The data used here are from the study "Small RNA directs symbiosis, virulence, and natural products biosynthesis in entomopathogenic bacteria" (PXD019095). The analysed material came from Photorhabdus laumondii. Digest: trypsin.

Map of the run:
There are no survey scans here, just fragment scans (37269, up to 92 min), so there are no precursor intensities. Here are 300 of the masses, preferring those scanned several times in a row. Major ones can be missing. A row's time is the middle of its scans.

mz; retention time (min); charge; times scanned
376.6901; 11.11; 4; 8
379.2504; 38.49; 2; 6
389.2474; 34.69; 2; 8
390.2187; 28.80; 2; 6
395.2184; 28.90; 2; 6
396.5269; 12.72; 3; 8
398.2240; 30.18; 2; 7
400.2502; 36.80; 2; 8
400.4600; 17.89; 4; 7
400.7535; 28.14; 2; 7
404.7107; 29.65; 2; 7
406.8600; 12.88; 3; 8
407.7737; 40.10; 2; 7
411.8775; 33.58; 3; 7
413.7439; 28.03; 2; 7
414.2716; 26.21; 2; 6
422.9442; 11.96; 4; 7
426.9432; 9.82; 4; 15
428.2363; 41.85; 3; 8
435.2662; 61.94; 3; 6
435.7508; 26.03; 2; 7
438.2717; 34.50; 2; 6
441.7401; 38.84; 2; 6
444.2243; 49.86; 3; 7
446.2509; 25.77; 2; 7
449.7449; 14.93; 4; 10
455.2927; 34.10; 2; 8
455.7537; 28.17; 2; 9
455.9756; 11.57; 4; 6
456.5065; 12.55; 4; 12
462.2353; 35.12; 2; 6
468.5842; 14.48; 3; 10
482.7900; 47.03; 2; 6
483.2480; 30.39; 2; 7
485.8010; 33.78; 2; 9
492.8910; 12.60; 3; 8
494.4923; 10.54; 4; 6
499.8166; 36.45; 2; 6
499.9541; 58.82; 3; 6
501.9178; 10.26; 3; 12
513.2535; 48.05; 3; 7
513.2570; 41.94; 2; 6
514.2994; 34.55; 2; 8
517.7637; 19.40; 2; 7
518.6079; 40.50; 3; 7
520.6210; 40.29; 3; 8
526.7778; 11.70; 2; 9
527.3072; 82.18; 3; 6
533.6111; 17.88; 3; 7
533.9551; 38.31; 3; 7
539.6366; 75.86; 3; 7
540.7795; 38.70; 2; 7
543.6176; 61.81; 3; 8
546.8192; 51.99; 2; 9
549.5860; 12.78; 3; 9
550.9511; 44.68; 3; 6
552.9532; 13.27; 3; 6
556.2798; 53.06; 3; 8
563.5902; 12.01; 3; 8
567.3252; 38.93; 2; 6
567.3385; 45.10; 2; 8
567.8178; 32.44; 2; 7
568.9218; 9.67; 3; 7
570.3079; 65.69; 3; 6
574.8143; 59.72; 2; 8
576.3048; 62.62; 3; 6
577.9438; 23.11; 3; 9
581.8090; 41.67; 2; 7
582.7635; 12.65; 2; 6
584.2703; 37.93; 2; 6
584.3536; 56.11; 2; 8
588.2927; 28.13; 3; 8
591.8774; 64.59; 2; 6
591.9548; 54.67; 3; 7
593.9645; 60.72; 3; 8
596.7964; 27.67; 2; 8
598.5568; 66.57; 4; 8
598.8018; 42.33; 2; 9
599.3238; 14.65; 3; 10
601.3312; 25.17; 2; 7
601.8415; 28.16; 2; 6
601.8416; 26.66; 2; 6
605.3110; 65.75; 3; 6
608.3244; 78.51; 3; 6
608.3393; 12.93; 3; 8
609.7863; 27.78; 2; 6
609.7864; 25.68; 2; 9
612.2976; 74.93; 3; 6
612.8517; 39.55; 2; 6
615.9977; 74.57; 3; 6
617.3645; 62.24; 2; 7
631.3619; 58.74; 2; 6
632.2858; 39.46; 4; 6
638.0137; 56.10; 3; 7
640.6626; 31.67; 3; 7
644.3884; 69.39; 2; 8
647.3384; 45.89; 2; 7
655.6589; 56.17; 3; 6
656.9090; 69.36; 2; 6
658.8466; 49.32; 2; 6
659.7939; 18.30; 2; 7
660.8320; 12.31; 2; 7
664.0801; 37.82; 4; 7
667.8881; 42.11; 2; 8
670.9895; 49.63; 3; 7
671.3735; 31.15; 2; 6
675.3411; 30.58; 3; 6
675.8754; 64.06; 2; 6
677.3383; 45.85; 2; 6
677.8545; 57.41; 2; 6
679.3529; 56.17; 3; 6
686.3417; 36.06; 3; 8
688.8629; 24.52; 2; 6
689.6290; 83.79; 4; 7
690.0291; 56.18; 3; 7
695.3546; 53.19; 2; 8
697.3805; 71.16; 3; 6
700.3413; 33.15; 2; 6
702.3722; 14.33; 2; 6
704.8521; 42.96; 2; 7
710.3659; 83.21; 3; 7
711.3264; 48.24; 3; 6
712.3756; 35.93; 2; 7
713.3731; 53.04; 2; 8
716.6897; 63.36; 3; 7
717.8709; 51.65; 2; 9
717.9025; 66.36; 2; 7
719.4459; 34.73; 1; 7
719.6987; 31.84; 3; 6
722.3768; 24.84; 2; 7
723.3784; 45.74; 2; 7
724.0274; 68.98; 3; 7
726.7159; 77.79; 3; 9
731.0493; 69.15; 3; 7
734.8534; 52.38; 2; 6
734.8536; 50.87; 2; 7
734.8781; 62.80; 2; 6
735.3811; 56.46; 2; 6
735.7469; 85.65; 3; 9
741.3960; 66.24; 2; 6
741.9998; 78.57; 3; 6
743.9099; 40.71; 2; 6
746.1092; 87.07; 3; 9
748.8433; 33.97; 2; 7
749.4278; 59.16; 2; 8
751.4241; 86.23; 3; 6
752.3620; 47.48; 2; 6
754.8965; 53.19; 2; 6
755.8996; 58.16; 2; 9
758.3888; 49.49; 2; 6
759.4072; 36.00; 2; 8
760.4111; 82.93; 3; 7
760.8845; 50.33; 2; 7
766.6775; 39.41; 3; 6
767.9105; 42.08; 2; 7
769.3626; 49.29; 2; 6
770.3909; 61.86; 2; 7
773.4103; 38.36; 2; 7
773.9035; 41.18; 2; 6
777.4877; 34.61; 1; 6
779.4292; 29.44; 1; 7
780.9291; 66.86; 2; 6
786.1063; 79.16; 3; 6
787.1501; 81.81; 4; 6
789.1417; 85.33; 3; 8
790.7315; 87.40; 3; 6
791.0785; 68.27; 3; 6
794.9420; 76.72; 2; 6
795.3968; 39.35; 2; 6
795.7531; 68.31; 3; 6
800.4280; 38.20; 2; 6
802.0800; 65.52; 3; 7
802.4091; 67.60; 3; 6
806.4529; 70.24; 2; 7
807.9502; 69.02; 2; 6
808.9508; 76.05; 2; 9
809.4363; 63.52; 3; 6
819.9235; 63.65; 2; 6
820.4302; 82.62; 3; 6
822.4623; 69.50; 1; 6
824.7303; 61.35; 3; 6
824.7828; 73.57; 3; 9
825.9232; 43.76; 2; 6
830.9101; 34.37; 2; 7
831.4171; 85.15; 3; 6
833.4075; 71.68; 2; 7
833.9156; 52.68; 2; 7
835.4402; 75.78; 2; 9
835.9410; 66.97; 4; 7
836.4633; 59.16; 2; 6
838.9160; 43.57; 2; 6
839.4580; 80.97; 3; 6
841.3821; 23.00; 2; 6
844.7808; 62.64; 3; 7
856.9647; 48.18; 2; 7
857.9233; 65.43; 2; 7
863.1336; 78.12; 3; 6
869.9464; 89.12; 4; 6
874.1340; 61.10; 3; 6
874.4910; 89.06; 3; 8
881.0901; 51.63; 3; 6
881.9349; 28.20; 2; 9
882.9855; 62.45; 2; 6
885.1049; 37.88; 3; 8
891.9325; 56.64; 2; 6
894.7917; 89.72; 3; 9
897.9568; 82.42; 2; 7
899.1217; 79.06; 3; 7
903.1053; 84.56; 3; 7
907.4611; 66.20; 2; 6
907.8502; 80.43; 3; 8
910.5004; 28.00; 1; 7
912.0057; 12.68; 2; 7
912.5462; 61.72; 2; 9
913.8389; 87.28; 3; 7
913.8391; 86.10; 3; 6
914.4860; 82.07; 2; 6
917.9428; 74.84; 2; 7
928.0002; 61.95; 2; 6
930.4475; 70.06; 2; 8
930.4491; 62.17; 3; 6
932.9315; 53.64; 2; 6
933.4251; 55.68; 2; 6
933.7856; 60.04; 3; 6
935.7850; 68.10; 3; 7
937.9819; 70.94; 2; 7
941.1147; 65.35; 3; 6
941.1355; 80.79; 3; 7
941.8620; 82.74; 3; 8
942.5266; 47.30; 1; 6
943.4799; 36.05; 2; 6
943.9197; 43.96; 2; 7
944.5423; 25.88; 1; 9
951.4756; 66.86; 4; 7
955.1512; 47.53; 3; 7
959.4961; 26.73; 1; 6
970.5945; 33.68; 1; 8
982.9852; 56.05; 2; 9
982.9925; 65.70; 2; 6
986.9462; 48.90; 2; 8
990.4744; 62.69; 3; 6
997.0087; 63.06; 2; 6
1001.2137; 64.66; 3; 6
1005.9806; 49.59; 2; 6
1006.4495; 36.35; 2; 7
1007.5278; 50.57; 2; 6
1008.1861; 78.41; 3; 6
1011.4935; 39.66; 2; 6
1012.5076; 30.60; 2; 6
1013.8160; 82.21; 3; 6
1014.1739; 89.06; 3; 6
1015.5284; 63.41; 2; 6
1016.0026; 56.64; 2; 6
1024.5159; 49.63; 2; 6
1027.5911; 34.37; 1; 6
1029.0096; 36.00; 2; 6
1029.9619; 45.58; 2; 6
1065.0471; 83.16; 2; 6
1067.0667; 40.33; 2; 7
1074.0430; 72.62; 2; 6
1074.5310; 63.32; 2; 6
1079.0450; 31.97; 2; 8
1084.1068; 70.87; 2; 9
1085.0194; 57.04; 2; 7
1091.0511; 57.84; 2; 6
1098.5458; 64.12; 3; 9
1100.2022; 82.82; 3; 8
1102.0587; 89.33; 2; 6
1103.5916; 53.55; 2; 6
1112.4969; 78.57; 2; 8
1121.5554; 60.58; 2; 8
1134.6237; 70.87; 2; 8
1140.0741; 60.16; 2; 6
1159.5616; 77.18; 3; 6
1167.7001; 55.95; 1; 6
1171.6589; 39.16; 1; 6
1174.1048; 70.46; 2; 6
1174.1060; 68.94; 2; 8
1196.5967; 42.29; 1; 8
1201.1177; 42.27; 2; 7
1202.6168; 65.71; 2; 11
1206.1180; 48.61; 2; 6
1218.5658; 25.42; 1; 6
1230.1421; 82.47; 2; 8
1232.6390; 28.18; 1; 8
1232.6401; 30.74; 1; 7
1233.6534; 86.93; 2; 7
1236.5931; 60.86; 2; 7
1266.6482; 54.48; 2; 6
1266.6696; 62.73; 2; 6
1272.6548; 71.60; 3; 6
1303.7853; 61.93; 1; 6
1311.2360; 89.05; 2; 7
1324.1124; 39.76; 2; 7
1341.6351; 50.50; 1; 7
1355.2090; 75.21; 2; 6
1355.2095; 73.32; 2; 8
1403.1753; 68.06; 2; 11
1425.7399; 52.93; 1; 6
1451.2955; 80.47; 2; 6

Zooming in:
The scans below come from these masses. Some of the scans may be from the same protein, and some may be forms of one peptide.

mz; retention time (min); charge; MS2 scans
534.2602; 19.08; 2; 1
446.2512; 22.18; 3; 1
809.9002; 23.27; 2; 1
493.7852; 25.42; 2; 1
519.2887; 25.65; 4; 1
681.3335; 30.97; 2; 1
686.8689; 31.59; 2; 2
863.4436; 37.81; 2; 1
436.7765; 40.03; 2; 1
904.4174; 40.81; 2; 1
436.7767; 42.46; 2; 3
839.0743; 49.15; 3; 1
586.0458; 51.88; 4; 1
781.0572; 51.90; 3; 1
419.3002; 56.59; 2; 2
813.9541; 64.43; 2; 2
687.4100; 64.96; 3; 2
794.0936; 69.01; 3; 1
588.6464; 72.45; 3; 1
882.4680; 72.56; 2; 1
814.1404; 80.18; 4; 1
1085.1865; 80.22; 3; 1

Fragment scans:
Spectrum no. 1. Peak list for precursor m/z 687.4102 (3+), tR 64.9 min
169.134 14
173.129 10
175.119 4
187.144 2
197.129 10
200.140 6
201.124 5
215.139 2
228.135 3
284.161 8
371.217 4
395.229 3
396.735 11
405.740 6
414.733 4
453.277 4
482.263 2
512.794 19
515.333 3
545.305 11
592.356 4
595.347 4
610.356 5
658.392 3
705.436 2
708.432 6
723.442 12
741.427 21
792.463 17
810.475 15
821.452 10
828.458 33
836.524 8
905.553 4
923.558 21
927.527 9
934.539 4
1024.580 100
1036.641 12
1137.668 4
Peaks accounted for: 175.12 y1 +R, 515.33 y4 +QLV, 741.43 y6 +PE, 371.22 y6++, 828.46 y7 +S, 414.73 y7++, 927.53 y8 +V, 1024.58 y9 +P, 512.79 y9++, 1137.67 y10 +L, 201.12 b2 +SI, 610.36 b6, 723.44 b7 +I, 810.48 b8 +S, 405.74 b8++, 923.56 b9 +L, 1036.64 b10 +L, 705.44 b7-H2O, 792.46 b8-H2O, 396.74 b8-H2O++, 905.55 b9-H2O, 453.28 b9-H2O++, 173.13 a2, 169.13 int(PV-CO), 197.13 int(PV), 284.16 int(PVS), 395.23 int(PPSI), 482.26 int(PPSIS), 595.35 int(PPSISL)
Plausible peptides: {"SIKPPSISLLPVSPEQLVR": "99%"}
Likely also present: NIIESNVTSGLIYLPSSVR (3+), giving 228.14 b2, 545.31 y5, 658.39 y6, 821.45 y7, 934.54 y8

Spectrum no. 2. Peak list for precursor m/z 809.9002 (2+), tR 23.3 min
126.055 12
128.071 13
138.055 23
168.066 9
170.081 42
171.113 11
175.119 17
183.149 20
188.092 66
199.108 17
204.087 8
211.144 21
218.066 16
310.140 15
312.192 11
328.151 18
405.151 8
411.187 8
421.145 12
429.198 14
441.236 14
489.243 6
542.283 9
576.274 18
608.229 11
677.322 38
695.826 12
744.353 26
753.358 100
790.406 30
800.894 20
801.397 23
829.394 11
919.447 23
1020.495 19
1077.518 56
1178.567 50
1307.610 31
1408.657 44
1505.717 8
Peaks accounted for: 175.12 y1 +R, 489.24 y4 +AQD, 576.27 y5 +S, 677.32 y6 +T, 790.41 y7 +I, 919.45 y8 +E, 1020.50 y9 +T, 1077.52 y10 +G, 1178.57 y11 +T, 1307.61 y12 +E, 1408.66 y13 +T, 1505.72 y14 +P, 753.36 y14++, 211.14 b2 +IP, 312.19 b3 +T, 441.24 b4 +E, 542.28 b5 +T, 829.39 b8 +GTE, 695.83 y13-H2O++, 744.35 y14-H2O++, 183.15 a2, 801.40 a8, 800.89 precursor-H2O++, 171.11 int(PT-CO), 199.11 int(PT), 310.14 int(PTE-H2O), 328.15 int(PTE), 429.20 int(PTET)
Plausible peptides: {"IPTETGTEITSAQDR": "99%"}

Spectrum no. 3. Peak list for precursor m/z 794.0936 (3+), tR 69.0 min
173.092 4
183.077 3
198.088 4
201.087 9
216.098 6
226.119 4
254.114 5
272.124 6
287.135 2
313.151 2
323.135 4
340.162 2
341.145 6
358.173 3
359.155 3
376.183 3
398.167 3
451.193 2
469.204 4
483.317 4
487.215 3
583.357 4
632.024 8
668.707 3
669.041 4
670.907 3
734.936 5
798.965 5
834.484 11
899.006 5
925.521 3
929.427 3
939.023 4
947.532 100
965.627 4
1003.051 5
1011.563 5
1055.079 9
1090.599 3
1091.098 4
Peaks accounted for: 583.36 y5, 965.63 y8 +LLR, 483.32 y8++, 670.91 y11++ +FID, 734.94 y12++ +Q, 798.97 y13++ +Q, 834.48 y14++ +A, 899.01 y15++ +E, 947.53 y16++ +P, 1011.56 y17++ +Q, 1090.60 y19++ +AS, 201.09 b2 +EA, 272.12 b3 +A, 359.16 b4 +S, 487.22 b5 +Q, 939.02 y16-NH3++, 1003.05 y17-NH3++, 183.08 b2-H2O, 254.11 b3-H2O, 341.15 b4-H2O, 469.20 b5-H2O, 173.09 a2, 198.09 int(SQ-H2O), 216.10 int(SQ), 226.12 int(QP), 287.14 int(ASQ), 313.15 int(SQP), 358.17 int(AASQ), 376.18 int(FID), 1091.10 y19++ iso1
Plausible peptides: {"EAASQPEAQQFIDLLRPLTPR": "99%"}

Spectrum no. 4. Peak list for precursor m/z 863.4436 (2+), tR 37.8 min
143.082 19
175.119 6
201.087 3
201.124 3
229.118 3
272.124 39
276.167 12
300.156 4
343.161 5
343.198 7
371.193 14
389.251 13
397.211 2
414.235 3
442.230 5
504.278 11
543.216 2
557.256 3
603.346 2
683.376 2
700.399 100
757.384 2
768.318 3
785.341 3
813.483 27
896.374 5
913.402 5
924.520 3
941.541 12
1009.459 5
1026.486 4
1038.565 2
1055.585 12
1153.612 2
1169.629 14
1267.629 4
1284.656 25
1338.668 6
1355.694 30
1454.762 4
Peaks accounted for: 175.12 y1 +R, 276.17 y2 +T, 389.25 y3 +I, 504.28 y4 +D, 603.35 y5 +V, 700.40 y6 +P, 813.48 y7 +L, 941.54 y8 +Q, 1055.59 y9 +N, 1169.63 y10 +N, 1284.66 y11 +D, 1355.69 y12 +A, 1454.76 y13 +V, 143.08 b2 +AA, 272.12 b3 +E, 371.19 b4 +V, 442.23 b5 +A, 557.26 b6 +D, 785.34 b8 +NN, 913.40 b9 +Q, 1026.49 b10 +L, 683.38 y6-NH3, 924.52 y8-NH3, 1038.57 y9-NH3, 1267.63 y11-NH3, 1338.67 y12-NH3, 768.32 b8-NH3, 896.37 b9-NH3, 1009.46 b10-NH3, 343.20 a4, 414.24 a5, 201.09 int(AE), 201.12 int(EV-CO), 229.12 int(EV), 300.16 int(AEV)
Plausible peptides: {"AAEVADNNQLPVDITR": "99%"}

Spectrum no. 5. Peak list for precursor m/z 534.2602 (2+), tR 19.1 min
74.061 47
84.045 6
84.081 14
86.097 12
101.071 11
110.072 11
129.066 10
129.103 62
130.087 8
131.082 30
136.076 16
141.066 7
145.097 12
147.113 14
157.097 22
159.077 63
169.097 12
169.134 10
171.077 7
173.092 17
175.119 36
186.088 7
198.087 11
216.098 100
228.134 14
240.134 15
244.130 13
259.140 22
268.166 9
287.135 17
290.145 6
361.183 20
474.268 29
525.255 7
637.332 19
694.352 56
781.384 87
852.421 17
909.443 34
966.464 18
Peaks accounted for: 175.12 y1 +R, 290.15 y2 +D, 361.18 y3 +A, 474.27 y4 +L, 637.33 y5 +Y, 694.35 y6 +G, 781.38 y7 +S, 852.42 y8 +A, 909.44 y9 +G, 966.46 y10 +G, 159.08 b2 +TG, 216.10 b3 +G, 287.14 b4 +A, 141.07 b2-H2O, 198.09 b3-H2O, 74.06 a1, 131.08 a2, 259.14 a4, 525.26 precursor-H2O++, 101.07 int(GA-CO), 129.07 int(GA), 186.09 int(GGA), 86.10 immonium L/I, 136.08 immonium Y
Plausible peptides: {"TGGASGYLADR": "99%"}

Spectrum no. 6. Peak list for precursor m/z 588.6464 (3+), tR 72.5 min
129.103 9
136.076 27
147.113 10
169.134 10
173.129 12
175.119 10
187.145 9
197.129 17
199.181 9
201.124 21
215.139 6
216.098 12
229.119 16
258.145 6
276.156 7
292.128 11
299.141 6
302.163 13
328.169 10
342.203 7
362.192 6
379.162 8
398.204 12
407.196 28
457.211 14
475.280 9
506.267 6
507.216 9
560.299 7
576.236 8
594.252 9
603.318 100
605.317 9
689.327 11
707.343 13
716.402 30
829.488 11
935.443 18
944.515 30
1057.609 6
Peaks accounted for: 147.11 y1 +K, 276.16 y2 +E, 407.20 y3 +M, 506.27 y4 +V, 603.32 y5 +P, 302.16 y5++, 716.40 y6 +L, 829.49 y7 +I, 944.52 y8 +D, 216.10 b3 +SGA, 379.16 b4 +Y, 507.22 b5 +Q, 594.25 b6 +S, 707.34 b7 +L, 935.44 b9 +ID, 129.10 y1-H2O, 258.15 y2-H2O, 689.33 b7-H2O, 169.13 int(PV-CO), 173.13 int(SL-CO), 197.13 int(PV), 201.12 int(SL), 229.12 int(ID), 292.13 int(YQ), 328.17 int(PVM), 342.20 int(LID), 457.21 int(PVME), 136.08 immonium Y
Plausible peptides: {"SGAYQSLIDILPVMEK": "99%"}

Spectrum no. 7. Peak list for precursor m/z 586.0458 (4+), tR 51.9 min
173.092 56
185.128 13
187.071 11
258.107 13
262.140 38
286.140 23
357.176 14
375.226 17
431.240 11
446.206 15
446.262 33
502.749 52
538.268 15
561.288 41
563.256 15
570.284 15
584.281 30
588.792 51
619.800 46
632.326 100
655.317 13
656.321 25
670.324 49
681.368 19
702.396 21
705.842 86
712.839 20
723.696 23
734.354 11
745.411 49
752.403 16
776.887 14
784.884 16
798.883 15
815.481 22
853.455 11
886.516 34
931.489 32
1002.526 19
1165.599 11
Peaks accounted for: 262.14 y2 +DK, 375.23 y3 +L, 446.26 y4 +A, 561.29 y5 +D, 632.33 y6 +A, 745.41 y7 +L, 931.49 y8 +W, 1002.53 y9 +A, 1165.60 y10 +Y, 723.70 y19+++, 173.09 b2 +TA, 853.46 b8, 588.79 b11++ +AHD, 670.32 b12++ +Y, 705.84 b13++ +A, 798.88 b14++ +W, 656.32 b18+++, 185.13 int(AL), 187.07 int(DA), 258.11 int(ADA)
Plausible peptides: {"TALAQRPDAHDYAWLADALDK": "99%"}

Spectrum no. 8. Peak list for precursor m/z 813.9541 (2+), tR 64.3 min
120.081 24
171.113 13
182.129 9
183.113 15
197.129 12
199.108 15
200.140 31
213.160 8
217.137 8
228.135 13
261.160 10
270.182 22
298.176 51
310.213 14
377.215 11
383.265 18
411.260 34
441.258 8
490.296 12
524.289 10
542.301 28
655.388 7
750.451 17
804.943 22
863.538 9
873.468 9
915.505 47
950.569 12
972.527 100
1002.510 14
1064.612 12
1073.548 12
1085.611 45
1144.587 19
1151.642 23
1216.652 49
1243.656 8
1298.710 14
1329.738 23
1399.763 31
Peaks accounted for: 915.51 y9, 972.53 y10 +G, 1085.61 y11 +I, 1216.65 y12 +M, 1329.74 y13 +I, 199.11 b2 +TP, 298.18 b3 +V, 411.26 b4 +I, 542.30 b5 +M, 655.39 b6 +I, 524.29 b5-H2O, 171.11 a2, 270.18 a3, 383.27 a4, 804.94 precursor-H2O++, 197.13 int(PV), 213.16 int(VI), 310.21 int(PVI), 441.26 int(PVIM), 120.08 immonium F
Plausible peptides: {"TPVIMIGPGTGIAPFR": "90%"}
Likely also present: QVTFSNSIFIITTR (2+), giving 228.14 b2, 377.22 y3, 490.30 y4, 750.45 y6, 863.54 y7, 950.57 y8, 1064.61 y9, 1151.64 y10, 1298.71 y11, 1399.76 y12

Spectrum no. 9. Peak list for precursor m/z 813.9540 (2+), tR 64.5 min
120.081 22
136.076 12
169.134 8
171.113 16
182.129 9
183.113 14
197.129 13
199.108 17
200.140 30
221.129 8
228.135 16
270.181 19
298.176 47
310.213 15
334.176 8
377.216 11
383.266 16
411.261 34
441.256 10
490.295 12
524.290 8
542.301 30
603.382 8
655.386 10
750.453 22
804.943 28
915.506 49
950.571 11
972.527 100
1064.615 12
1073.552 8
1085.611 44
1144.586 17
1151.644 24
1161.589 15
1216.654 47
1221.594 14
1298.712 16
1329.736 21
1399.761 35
The same precursor as scan 8 and at about the same time. Recurring here: scan 8's b4, b5, b6, y9, y10, y11, y12 and y13.
Peaks accounted for: 915.51 y9, 972.53 y10 +G, 1085.61 y11 +I, 1216.65 y12 +M, 1329.74 y13 +I, 199.11 b2 +TP, 298.18 b3 +V, 411.26 b4 +I, 542.30 b5 +M, 655.39 b6 +I, 524.29 b5-H2O, 171.11 a2, 270.18 a3, 383.27 a4, 804.94 precursor-H2O++, 169.13 int(PV-CO), 197.13 int(PV), 310.21 int(PVI), 441.26 int(PVIM), 120.08 immonium F
Plausible peptides: {"TPVIMIGPGTGIAPFR": "99%"}
Likely also present: QVTFSNSIFIITTR (2+), giving 228.14 b2, 377.22 y3, 490.30 y4, 603.38 y5, 750.45 y6, 950.57 y8, 1064.62 y9, 1151.64 y10, 1298.71 y11, 1399.76 y12

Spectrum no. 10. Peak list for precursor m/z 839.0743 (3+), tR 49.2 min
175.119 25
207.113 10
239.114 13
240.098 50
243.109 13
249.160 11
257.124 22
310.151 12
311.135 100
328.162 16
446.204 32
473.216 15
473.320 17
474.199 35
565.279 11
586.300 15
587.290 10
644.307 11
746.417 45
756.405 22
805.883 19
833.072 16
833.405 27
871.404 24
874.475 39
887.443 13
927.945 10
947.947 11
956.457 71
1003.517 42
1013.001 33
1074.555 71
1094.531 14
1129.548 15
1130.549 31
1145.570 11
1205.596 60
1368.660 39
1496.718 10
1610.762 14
Peaks accounted for: 175.12 y1 +R, 473.32 y4 +GLK, 746.42 y7 +GSE, 874.48 y8 +Q, 1003.52 y9 +E, 1074.56 y10 +A, 1205.60 y11 +M, 1368.66 y12 +Y, 1496.72 y13 +Q, 1610.76 y14 +N, 805.88 y14++, 871.40 y15++ +M, 927.95 y16++ +L, 956.46 y17++ +G, 1013.00 y18++ +I, 1094.53 y19++ +Y, 257.12 b2 +QQ, 328.16 b3 +A, 947.95 y17-NH3++, 239.11 b2-H2O, 240.10 b2-NH3, 310.15 b3-H2O, 311.14 b3-NH3, 473.22 b4-H2O, 474.20 b4-NH3, 586.30 b5-H2O, 644.31 b6-NH3, 756.41 b7-H2O, 887.44 b8-H2O, 1129.55 b10-H2O, 833.07 precursor-H2O+++, 833.41 precursor-NH3+++, 243.11 int(NQ)
Plausible peptides: {"QQAYIGLMNQYMAEQGSEGLKR": "99%"}

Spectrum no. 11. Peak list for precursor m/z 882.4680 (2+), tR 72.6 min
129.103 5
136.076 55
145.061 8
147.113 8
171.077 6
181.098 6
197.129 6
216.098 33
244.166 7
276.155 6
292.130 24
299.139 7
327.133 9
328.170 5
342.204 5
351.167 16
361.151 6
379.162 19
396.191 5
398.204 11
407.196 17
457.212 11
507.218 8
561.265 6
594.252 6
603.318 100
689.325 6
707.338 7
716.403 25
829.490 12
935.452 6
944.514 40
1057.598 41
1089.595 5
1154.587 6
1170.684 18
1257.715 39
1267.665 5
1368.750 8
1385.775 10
Same neutral mass as scan 6, at another charge and at about the same time. The peaks in common include scan 6's b9, y1, y2, y3, y5, y6, y7 and y8.
Peaks accounted for: 147.11 y1 +K, 276.16 y2 +E, 407.20 y3 +M, 603.32 y5 +PV, 716.40 y6 +L, 829.49 y7 +I, 944.51 y8 +D, 1057.60 y9 +I, 1170.68 y10 +L, 1257.72 y11 +S, 1385.78 y12 +Q, 145.06 b2 +SG, 216.10 b3 +A, 379.16 b4 +Y, 507.22 b5 +Q, 594.25 b6 +S, 707.34 b7 +L, 935.45 b9 +ID, 129.10 y1-H2O, 1368.75 y12-NH3, 361.15 b4-H2O, 689.33 b7-H2O, 351.17 a4, 197.13 int(PV), 292.13 int(YQ), 328.17 int(PVM), 342.20 int(LID), 457.21 int(PVME), 136.08 immonium Y
Plausible peptides: {"SGAYQSLIDILPVMEK": "99%"}

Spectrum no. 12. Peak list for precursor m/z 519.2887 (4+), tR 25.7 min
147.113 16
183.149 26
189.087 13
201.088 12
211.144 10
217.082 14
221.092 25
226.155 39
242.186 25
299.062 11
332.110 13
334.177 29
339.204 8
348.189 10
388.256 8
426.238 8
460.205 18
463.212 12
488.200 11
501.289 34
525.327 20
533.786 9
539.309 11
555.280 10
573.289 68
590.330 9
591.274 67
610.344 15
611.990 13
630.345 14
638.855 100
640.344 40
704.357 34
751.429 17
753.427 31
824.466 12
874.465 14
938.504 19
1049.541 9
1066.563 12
Peaks accounted for: 147.11 y1 +K, 388.26 y3 +QL, 640.34 y5 +DH, 753.43 y6 +L, 824.47 y7 +A, 938.50 y8 +N, 1066.56 y9 +Q, 533.79 y9++, 590.33 y10++ +I, 638.86 y11++ +P, 426.24 y11+++, 751.43 y13++ +PK, 501.29 y13+++, 242.19 b2 +LK, 573.29 b5 +SED, 1049.54 y9-NH3, 630.35 y11-NH3++, 555.28 b5-H2O, 183.15 int(PI-CO), 189.09 int(SE-CO), 211.14 int(PI), 217.08 int(SE), 226.16 int(PK), 332.11 int(SED), 339.20 int(PIQ), 460.21 int(KSED)
Plausible peptides: {"LKSEDPKPIQNALDHQLK": "99%"}

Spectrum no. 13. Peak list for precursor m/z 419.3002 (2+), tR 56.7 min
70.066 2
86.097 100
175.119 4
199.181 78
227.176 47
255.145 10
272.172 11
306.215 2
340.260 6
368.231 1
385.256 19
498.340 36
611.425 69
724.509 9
Peaks accounted for: 175.12 y1 +R, 272.17 y2 +P, 385.26 y3 +I, 498.34 y4 +L, 611.43 y5 +L, 306.22 y5++, 724.51 y6 +L, 227.18 b2 +LL, 340.26 b3 +L, 255.15 y2-NH3, 368.23 y3-NH3, 199.18 a2, 70.07 immonium P, 86.10 immonium L/I
Plausible peptides: {"LLLLIPR": "99%"}

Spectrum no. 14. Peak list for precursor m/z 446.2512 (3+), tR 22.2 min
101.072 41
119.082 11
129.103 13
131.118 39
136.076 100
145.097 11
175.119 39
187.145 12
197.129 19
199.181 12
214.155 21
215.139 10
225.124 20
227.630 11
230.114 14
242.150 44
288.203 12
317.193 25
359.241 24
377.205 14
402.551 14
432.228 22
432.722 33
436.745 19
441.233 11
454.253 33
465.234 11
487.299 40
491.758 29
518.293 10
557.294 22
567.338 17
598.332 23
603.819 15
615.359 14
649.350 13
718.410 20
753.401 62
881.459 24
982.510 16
Peaks accounted for: 175.12 y1 +R, 317.19 y3 +AA, 454.25 y4 +H, 227.63 y4++, 567.34 y5 +I, 753.40 y7 +GE, 377.21 y7++, 881.46 y8 +Q, 441.23 y8++, 982.51 y9 +T, 491.76 y9++, 242.15 b2 +IQ, 432.23 y8-H2O++, 432.72 y8-NH3++, 603.82 y11-NH3++, 225.12 b2-NH3, 214.16 a2, 187.15 int(LT-CO), 197.13 int(LT-H2O), 215.14 int(LT), 230.11 int(TQ), 101.07 immonium Q
Plausible peptides: {"IQLTQGEIHAAR": "99%"}

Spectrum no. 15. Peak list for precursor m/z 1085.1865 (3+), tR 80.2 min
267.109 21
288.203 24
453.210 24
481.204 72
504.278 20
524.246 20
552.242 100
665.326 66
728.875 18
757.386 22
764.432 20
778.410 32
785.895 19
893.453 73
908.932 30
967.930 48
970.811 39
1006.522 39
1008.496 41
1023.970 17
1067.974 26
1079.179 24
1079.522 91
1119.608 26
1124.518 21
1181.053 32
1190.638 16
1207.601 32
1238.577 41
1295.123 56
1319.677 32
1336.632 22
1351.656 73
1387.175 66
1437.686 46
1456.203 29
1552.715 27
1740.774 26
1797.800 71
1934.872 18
Peaks accounted for: 288.20 y2 +LR, 504.28 y4 +SE, 764.43 y6 +FL, 1008.50 y8 +DE, 1207.60 y10 +QA, 1336.63 y11 +E, 1437.69 y12 +T, 1552.72 y13 +D, 1740.77 y15 +GM, 1797.80 y16 +G, 1934.87 y17 +H, 967.93 y17++, 1067.97 y19++ +AE, 1124.52 y20++ +I, 1238.58 y22++ +DI, 1295.12 y23++ +L, 1351.66 y24++ +L, 1387.18 y25++ +A, 970.81 y26+++ +H, 481.20 b4, 552.24 b5 +A, 665.33 b6 +L, 778.41 b7 +L, 1006.52 b9 +DI, 1119.61 b10 +I, 1190.64 b11 +A, 1319.68 b12 +E, 728.88 b13++ +H, 757.39 b14++ +G, 785.90 b15++ +G, 908.93 b17++ +MD, 1023.97 b19++ +TE, 453.21 a4, 524.25 a5, 1079.18 precursor-H2O+++, 267.11 int(EH), 1079.52 precursor-H2O+++ iso1
Plausible peptides: {"DVEHALLDIIAEHGGMDTEQADEFLSELR": "99%"}

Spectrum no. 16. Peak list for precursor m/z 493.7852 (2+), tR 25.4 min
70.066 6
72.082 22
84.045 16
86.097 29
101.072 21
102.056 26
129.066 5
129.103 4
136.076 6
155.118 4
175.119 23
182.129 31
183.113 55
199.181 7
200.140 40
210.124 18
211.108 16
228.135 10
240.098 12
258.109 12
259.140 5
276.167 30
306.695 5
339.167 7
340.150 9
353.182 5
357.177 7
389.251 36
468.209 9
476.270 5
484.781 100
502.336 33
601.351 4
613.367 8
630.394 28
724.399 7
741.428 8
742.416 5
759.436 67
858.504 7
Peaks accounted for: 175.12 y1 +R, 276.17 y2 +T, 389.25 y3 +L, 502.34 y4 +L, 630.39 y5 +Q, 759.44 y6 +E, 858.50 y7 +V, 228.14 b2 +QV, 357.18 b3 +E, 259.14 y2-NH3, 613.37 y5-NH3, 306.70 y5-H2O++, 741.43 y6-H2O, 742.42 y6-NH3, 210.12 b2-H2O, 211.11 b2-NH3, 339.17 b3-H2O, 340.15 b3-NH3, 468.21 b4-NH3, 101.07 a1, 200.14 a2, 484.78 precursor-H2O++, 240.10 int(EQ-H2O), 258.11 int(EQ), 72.08 immonium V, 84.05 immonium E-H2O, 86.10 immonium L/I, 102.06 immonium E
Plausible peptides: {"QVEQLLTR": "99%"}

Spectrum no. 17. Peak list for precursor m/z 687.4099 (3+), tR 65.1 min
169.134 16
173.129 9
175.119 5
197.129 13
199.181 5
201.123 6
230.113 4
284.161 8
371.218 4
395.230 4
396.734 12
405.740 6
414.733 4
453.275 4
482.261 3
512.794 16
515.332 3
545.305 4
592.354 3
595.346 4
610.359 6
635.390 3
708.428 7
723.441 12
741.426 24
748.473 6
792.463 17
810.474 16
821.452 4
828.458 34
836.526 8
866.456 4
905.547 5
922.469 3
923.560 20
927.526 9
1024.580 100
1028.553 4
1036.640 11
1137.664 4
The same precursor as scan 1 and at about the same time. Shared peaks include scan 1's y6, y6++, y7, y7++, y8, y9, y9++ and y10.
Peaks accounted for: 175.12 y1 +R, 515.33 y4 +QLV, 741.43 y6 +PE, 371.22 y6++, 828.46 y7 +S, 414.73 y7++, 927.53 y8 +V, 1024.58 y9 +P, 512.79 y9++, 1137.66 y10 +L, 201.12 b2 +SI, 610.36 b6, 723.44 b7 +I, 810.47 b8 +S, 405.74 b8++, 923.56 b9 +L, 1036.64 b10 +L, 792.46 b8-H2O, 396.73 b8-H2O++, 905.55 b9-H2O, 453.28 b9-H2O++, 173.13 a2, 169.13 int(PV-CO), 197.13 int(PV), 284.16 int(PVS), 395.23 int(PPSI), 482.26 int(PPSIS), 595.35 int(PPSISL)
Plausible peptides: {"SIKPPSISLLPVSPEQLVR": "99%"}

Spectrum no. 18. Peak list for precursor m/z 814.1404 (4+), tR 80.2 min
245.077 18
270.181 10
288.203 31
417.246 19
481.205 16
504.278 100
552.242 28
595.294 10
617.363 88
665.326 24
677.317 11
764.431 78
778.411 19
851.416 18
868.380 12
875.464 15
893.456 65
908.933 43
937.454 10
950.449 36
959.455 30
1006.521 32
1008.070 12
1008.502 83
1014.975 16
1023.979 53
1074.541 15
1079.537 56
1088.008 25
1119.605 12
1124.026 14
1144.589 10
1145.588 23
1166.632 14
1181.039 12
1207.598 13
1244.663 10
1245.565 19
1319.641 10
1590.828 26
The same neutral mass as scan 15, at another charge and at about the same time. Recurring here: that scan's b10, b17++, b19++, y2, y4, y6, y8 and y10.
Peaks accounted for: 288.20 y2 +LR, 417.25 y3 +E, 504.28 y4 +S, 617.36 y5 +L, 764.43 y6 +F, 1008.50 y8 +DE, 1079.54 y9 +A, 1207.60 y10 +Q, 481.21 b4, 552.24 b5 +A, 665.33 b6 +L, 778.41 b7 +L, 1006.52 b9 +DI, 1119.61 b10 +I, 851.42 b16++, 908.93 b17++ +D, 959.46 b18++ +T, 1023.98 b19++ +E, 1088.01 b20++ +Q, 1181.04 b22++ +AD, 1245.57 b23++ +E, 875.46 y7-H2O, 595.29 y10-H2O++, 950.45 b18-H2O++, 1014.98 b19-H2O++, 245.08 int(DE)
Plausible peptides: {"DVEHALLDIIAEHGGMDTEQADEFLSELR": "99%"}

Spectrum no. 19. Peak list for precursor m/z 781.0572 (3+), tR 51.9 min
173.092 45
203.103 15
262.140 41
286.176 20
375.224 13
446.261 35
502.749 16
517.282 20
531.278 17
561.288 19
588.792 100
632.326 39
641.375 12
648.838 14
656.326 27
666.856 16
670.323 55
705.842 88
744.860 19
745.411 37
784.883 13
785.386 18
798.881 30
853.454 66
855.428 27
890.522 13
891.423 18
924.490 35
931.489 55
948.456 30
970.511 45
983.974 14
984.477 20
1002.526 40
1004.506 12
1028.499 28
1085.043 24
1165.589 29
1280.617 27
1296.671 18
Same neutral mass as scan 7, at another charge and at about the same time. The peaks in common include that scan's y3, y4, y5, y6, y7, y8, y9 and y10.
Peaks accounted for: 262.14 y2 +DK, 375.22 y3 +L, 446.26 y4 +A, 561.29 y5 +D, 632.33 y6 +A, 745.41 y7 +L, 931.49 y8 +W, 1002.53 y9 +A, 1165.59 y10 +Y, 1280.62 y11 +D, 744.86 y13++ +AH, 1028.50 y18++, 1085.04 y19++ +L, 173.09 b2 +TA, 286.18 b3 +L, 641.38 b6 +AQR, 853.45 b8 +PD, 924.49 b9 +A, 531.28 b10++ +H, 588.79 b11++ +D, 670.32 b12++ +Y, 705.84 b13++ +A, 798.88 b14++ +W, 855.43 b15++ +L, 948.46 b17++ +AD, 983.97 b18++ +A, 984.48 b18++ iso1
Plausible peptides: {"TALAQRPDAHDYAWLADALDK": "99%"}

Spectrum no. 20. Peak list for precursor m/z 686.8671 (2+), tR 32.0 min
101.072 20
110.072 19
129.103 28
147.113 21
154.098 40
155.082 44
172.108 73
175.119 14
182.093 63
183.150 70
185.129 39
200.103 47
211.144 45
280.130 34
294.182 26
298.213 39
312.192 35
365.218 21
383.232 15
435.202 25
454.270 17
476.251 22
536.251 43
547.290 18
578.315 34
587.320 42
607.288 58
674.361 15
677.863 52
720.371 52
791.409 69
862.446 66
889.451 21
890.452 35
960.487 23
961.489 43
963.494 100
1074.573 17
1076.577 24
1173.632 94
Peaks accounted for: 147.11 y1 +K, 435.20 y3 +C[Carbamidomethyl]Q, 536.25 y4 +T, 607.29 y5 +A, 720.37 y6 +L, 791.41 y7 +A, 862.45 y8 +A, 963.49 y9 +T, 1076.58 y10 +L, 1173.63 y11 +P, 587.32 y11++, 200.10 b2 +QA, 129.10 y1-H2O, 578.32 y11-H2O++, 182.09 b2-H2O, 280.13 b3-NH3, 101.07 a1, 172.11 a2, 677.86 precursor-H2O++, 183.15 int(PL-CO), 211.14 int(PL), 294.18 int(PLT-H2O), 312.19 int(PLT), 383.23 int(APLT), 454.27 int(PLTAA)
Plausible peptides: {"QAPLTAALATC[Carbamidomethyl]QK": "99%"}
Likely also present: LALLASQATAQQR (2+), giving 175.12 y1, 185.13 b2, 298.21 b3, 674.36 y6, 889.45 y8, 960.49 y9

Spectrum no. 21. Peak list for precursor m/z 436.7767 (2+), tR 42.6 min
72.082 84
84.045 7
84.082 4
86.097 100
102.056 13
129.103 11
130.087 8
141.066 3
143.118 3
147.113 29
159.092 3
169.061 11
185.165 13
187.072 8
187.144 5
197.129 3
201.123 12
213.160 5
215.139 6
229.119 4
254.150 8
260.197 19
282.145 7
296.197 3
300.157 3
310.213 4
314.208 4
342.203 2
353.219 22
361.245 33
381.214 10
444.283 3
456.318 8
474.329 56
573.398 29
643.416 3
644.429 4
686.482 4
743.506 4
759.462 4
Peaks accounted for: 147.11 y1 +K, 260.20 y2 +L, 361.25 y3 +T, 474.33 y4 +L, 573.40 y5 +V, 686.48 y6 +L, 743.51 y7 +G, 187.07 b2 +EG, 300.16 b3 +L, 129.10 y1-H2O, 130.09 y1-NH3, 456.32 y4-H2O, 169.06 b2-H2O, 282.15 b3-H2O, 381.21 b4-H2O, 102.06 a1, 185.17 int(LV-CO), 187.14 int(LT-CO), 197.13 int(LT-H2O), 213.16 int(LV), 215.14 int(LT), 296.20 int(VLT-H2O), 314.21 int(VLT), 72.08 immonium V, 84.05 immonium E-H2O, 84.08 immonium K-NH3, 86.10 immonium L/I
Plausible peptides: {"EGLVLTLK": "99%"}

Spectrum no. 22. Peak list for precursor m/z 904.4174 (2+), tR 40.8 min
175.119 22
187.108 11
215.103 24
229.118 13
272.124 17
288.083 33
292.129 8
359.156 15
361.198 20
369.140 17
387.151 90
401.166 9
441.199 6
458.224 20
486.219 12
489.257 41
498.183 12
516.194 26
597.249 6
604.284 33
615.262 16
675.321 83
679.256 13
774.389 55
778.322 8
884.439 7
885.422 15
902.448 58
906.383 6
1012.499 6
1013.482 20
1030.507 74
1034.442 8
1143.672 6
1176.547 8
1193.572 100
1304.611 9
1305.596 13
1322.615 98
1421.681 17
Peaks accounted for: 175.12 y1 +R, 361.20 y2 +W, 489.26 y3 +Q, 604.28 y4 +D, 675.32 y5 +A, 774.39 y6 +V, 902.45 y7 +Q, 1030.51 y8 +Q, 1193.57 y9 +Y, 1322.62 y10 +E, 1421.68 y11 +V, 215.10 b2 +VD, 272.12 b3 +G, 387.15 b4 +D, 486.22 b5 +V, 615.26 b6 +E, 778.32 b7 +Y, 906.38 b8 +Q, 1034.44 b9 +Q, 884.44 y7-H2O, 885.42 y7-NH3, 1012.50 y8-H2O, 1013.48 y8-NH3, 1176.55 y9-NH3, 1304.61 y10-H2O, 1305.60 y10-NH3, 369.14 b4-H2O, 597.25 b6-H2O, 187.11 a2, 359.16 a4, 458.22 a5, 229.12 int(VE), 288.08 int(DGD), 292.13 int(YQ), 401.17 int(GDVE)
Plausible peptides: {"VDGDVEYQQVADQWR": "99%"}

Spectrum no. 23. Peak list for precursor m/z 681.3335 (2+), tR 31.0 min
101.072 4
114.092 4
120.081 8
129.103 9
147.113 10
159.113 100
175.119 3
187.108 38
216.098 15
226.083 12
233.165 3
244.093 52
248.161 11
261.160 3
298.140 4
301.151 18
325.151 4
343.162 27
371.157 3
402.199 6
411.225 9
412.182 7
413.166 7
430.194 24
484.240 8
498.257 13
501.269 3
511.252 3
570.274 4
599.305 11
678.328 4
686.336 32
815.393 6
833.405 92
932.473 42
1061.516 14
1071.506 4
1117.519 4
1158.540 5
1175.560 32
Peaks accounted for: 147.11 y1 +K, 248.16 y2 +T, 411.23 y3 +Y, 498.26 y4 +S, 599.31 y5 +T, 686.34 y6 +S, 833.41 y7 +F, 932.47 y8 +V, 1061.52 y9 +E, 1175.56 y10 +N, 187.11 b2 +SV, 301.15 b3 +N, 430.19 b4 +E, 129.10 y1-H2O, 815.39 y7-H2O, 1158.54 y10-NH3, 412.18 b4-H2O, 413.17 b4-NH3, 511.25 b5-H2O, 159.11 a2, 402.20 a4, 216.10 int(NE-CO), 226.08 int(NE-H2O), 244.09 int(NE), 325.15 int(VNE-H2O), 343.16 int(VNE), 120.08 immonium F
Plausible peptides: {"SVNEVFSTSYTK": "99%"}

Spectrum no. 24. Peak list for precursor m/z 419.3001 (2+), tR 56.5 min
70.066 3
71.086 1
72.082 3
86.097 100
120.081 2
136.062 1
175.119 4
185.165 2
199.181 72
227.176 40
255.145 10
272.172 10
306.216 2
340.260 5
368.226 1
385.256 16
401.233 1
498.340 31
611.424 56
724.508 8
Same precursor as scan 13 and at about the same time. The peaks in common include scan 13's b3, y1, y2, y3, y4, y5, y5++ and y6.
Peaks accounted for: 175.12 y1 +R, 272.17 y2 +P, 385.26 y3 +I, 498.34 y4 +L, 611.42 y5 +L, 306.22 y5++, 724.51 y6 +L, 227.18 b2 +LL, 340.26 b3 +L, 255.15 y2-NH3, 368.23 y3-NH3, 199.18 a2, 70.07 immonium P, 86.10 immonium L/I
Plausible peptides: {"LLLLIPR": "99%"}

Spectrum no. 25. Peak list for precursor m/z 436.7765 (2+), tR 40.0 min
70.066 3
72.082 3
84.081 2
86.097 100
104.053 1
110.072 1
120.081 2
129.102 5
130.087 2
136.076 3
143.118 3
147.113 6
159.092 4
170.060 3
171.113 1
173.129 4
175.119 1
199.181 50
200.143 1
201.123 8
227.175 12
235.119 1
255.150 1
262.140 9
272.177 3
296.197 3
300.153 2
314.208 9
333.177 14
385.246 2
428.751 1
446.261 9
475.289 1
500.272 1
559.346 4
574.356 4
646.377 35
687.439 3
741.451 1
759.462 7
Peaks accounted for: 147.11 y1 +K, 262.14 y2 +D, 333.18 y3 +A, 446.26 y4 +I, 559.35 y5 +L, 646.38 y6 +S, 759.46 y7 +L, 227.18 b2 +LL, 314.21 b3 +S, 129.10 y1-H2O, 130.09 y1-NH3, 741.45 y7-H2O, 296.20 b3-H2O, 199.18 a2, 173.13 int(LS-CO), 201.12 int(LS), 300.15 int(IAD), 385.25 int(SLIA), 84.08 immonium K-NH3, 86.10 immonium L/I
Plausible peptides: {"LLSLIADK": "99%"}

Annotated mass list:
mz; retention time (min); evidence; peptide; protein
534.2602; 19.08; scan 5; TGGASGYLADR; cysJ
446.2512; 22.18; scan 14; IQLTQGEIHAAR; hemY
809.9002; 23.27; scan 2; IPTETGTEITSAQDR; cysJ
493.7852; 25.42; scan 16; QVEQLLTR; hemY
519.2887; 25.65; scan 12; LKSEDPKPIQNALDHQLK; hemY
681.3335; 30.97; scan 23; SVNEVFSTSYTK; cysJ
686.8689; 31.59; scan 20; QAPLTAALATC[Carbamidomethyl]QK; cysJ
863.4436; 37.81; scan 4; AAEVADNNQLPVDITR; hemY
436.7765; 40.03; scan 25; LLSLIADK; cysJ
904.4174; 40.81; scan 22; VDGDVEYQQVADQWR; cysJ
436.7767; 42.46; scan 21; EGLVLTLK; hemY
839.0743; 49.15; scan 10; QQAYIGLMNQYMAEQGSEGLKR; hemY
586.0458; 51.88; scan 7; TALAQRPDAHDYAWLADALDK; hemY
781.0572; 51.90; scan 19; TALAQRPDAHDYAWLADALDK; hemY
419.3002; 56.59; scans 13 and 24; LLLLIPR; hemY
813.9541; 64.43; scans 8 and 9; TPVIMIGPGTGIAPFR; cysJ
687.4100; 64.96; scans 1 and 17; SIKPPSISLLPVSPEQLVR; cysJ
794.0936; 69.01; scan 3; EAASQPEAQQFIDLLRPLTPR; cysJ
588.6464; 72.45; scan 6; SGAYQSLIDILPVMEK; hemY
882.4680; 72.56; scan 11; SGAYQSLIDILPVMEK; hemY
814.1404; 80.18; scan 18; DVEHALLDIIAEHGGMDTEQADEFLSELR; cysJ
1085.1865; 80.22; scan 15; DVEHALLDIIAEHGGMDTEQADEFLSELR; cysJ

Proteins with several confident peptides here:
- Scans 1, 2, 3, 5, 8, 9, 15, 17, 18, 20, 22, 23 and 25: 10 peptides of Sulfite reductase [NADPH] flavoprotein alpha-component (cysJ, Q7N8L6). These scans cover residues 2-20, 183-197, 208-247, 342-349, 367-387, 419-429, 454-469 and 562-590 of its 600 residues.
- Scans 4, 6, 7, 10, 11, 12, 13, 14, 16, 19, 21 and 24: 9 peptides of Protoheme IX biogenesis protein HemY (hemY, A0A6L9JJ19). These scans cover residues 102-109, 144-159, 162-173, 200-215, 229-250, 298-322, 353-373 and 386-393 of its 412 residues.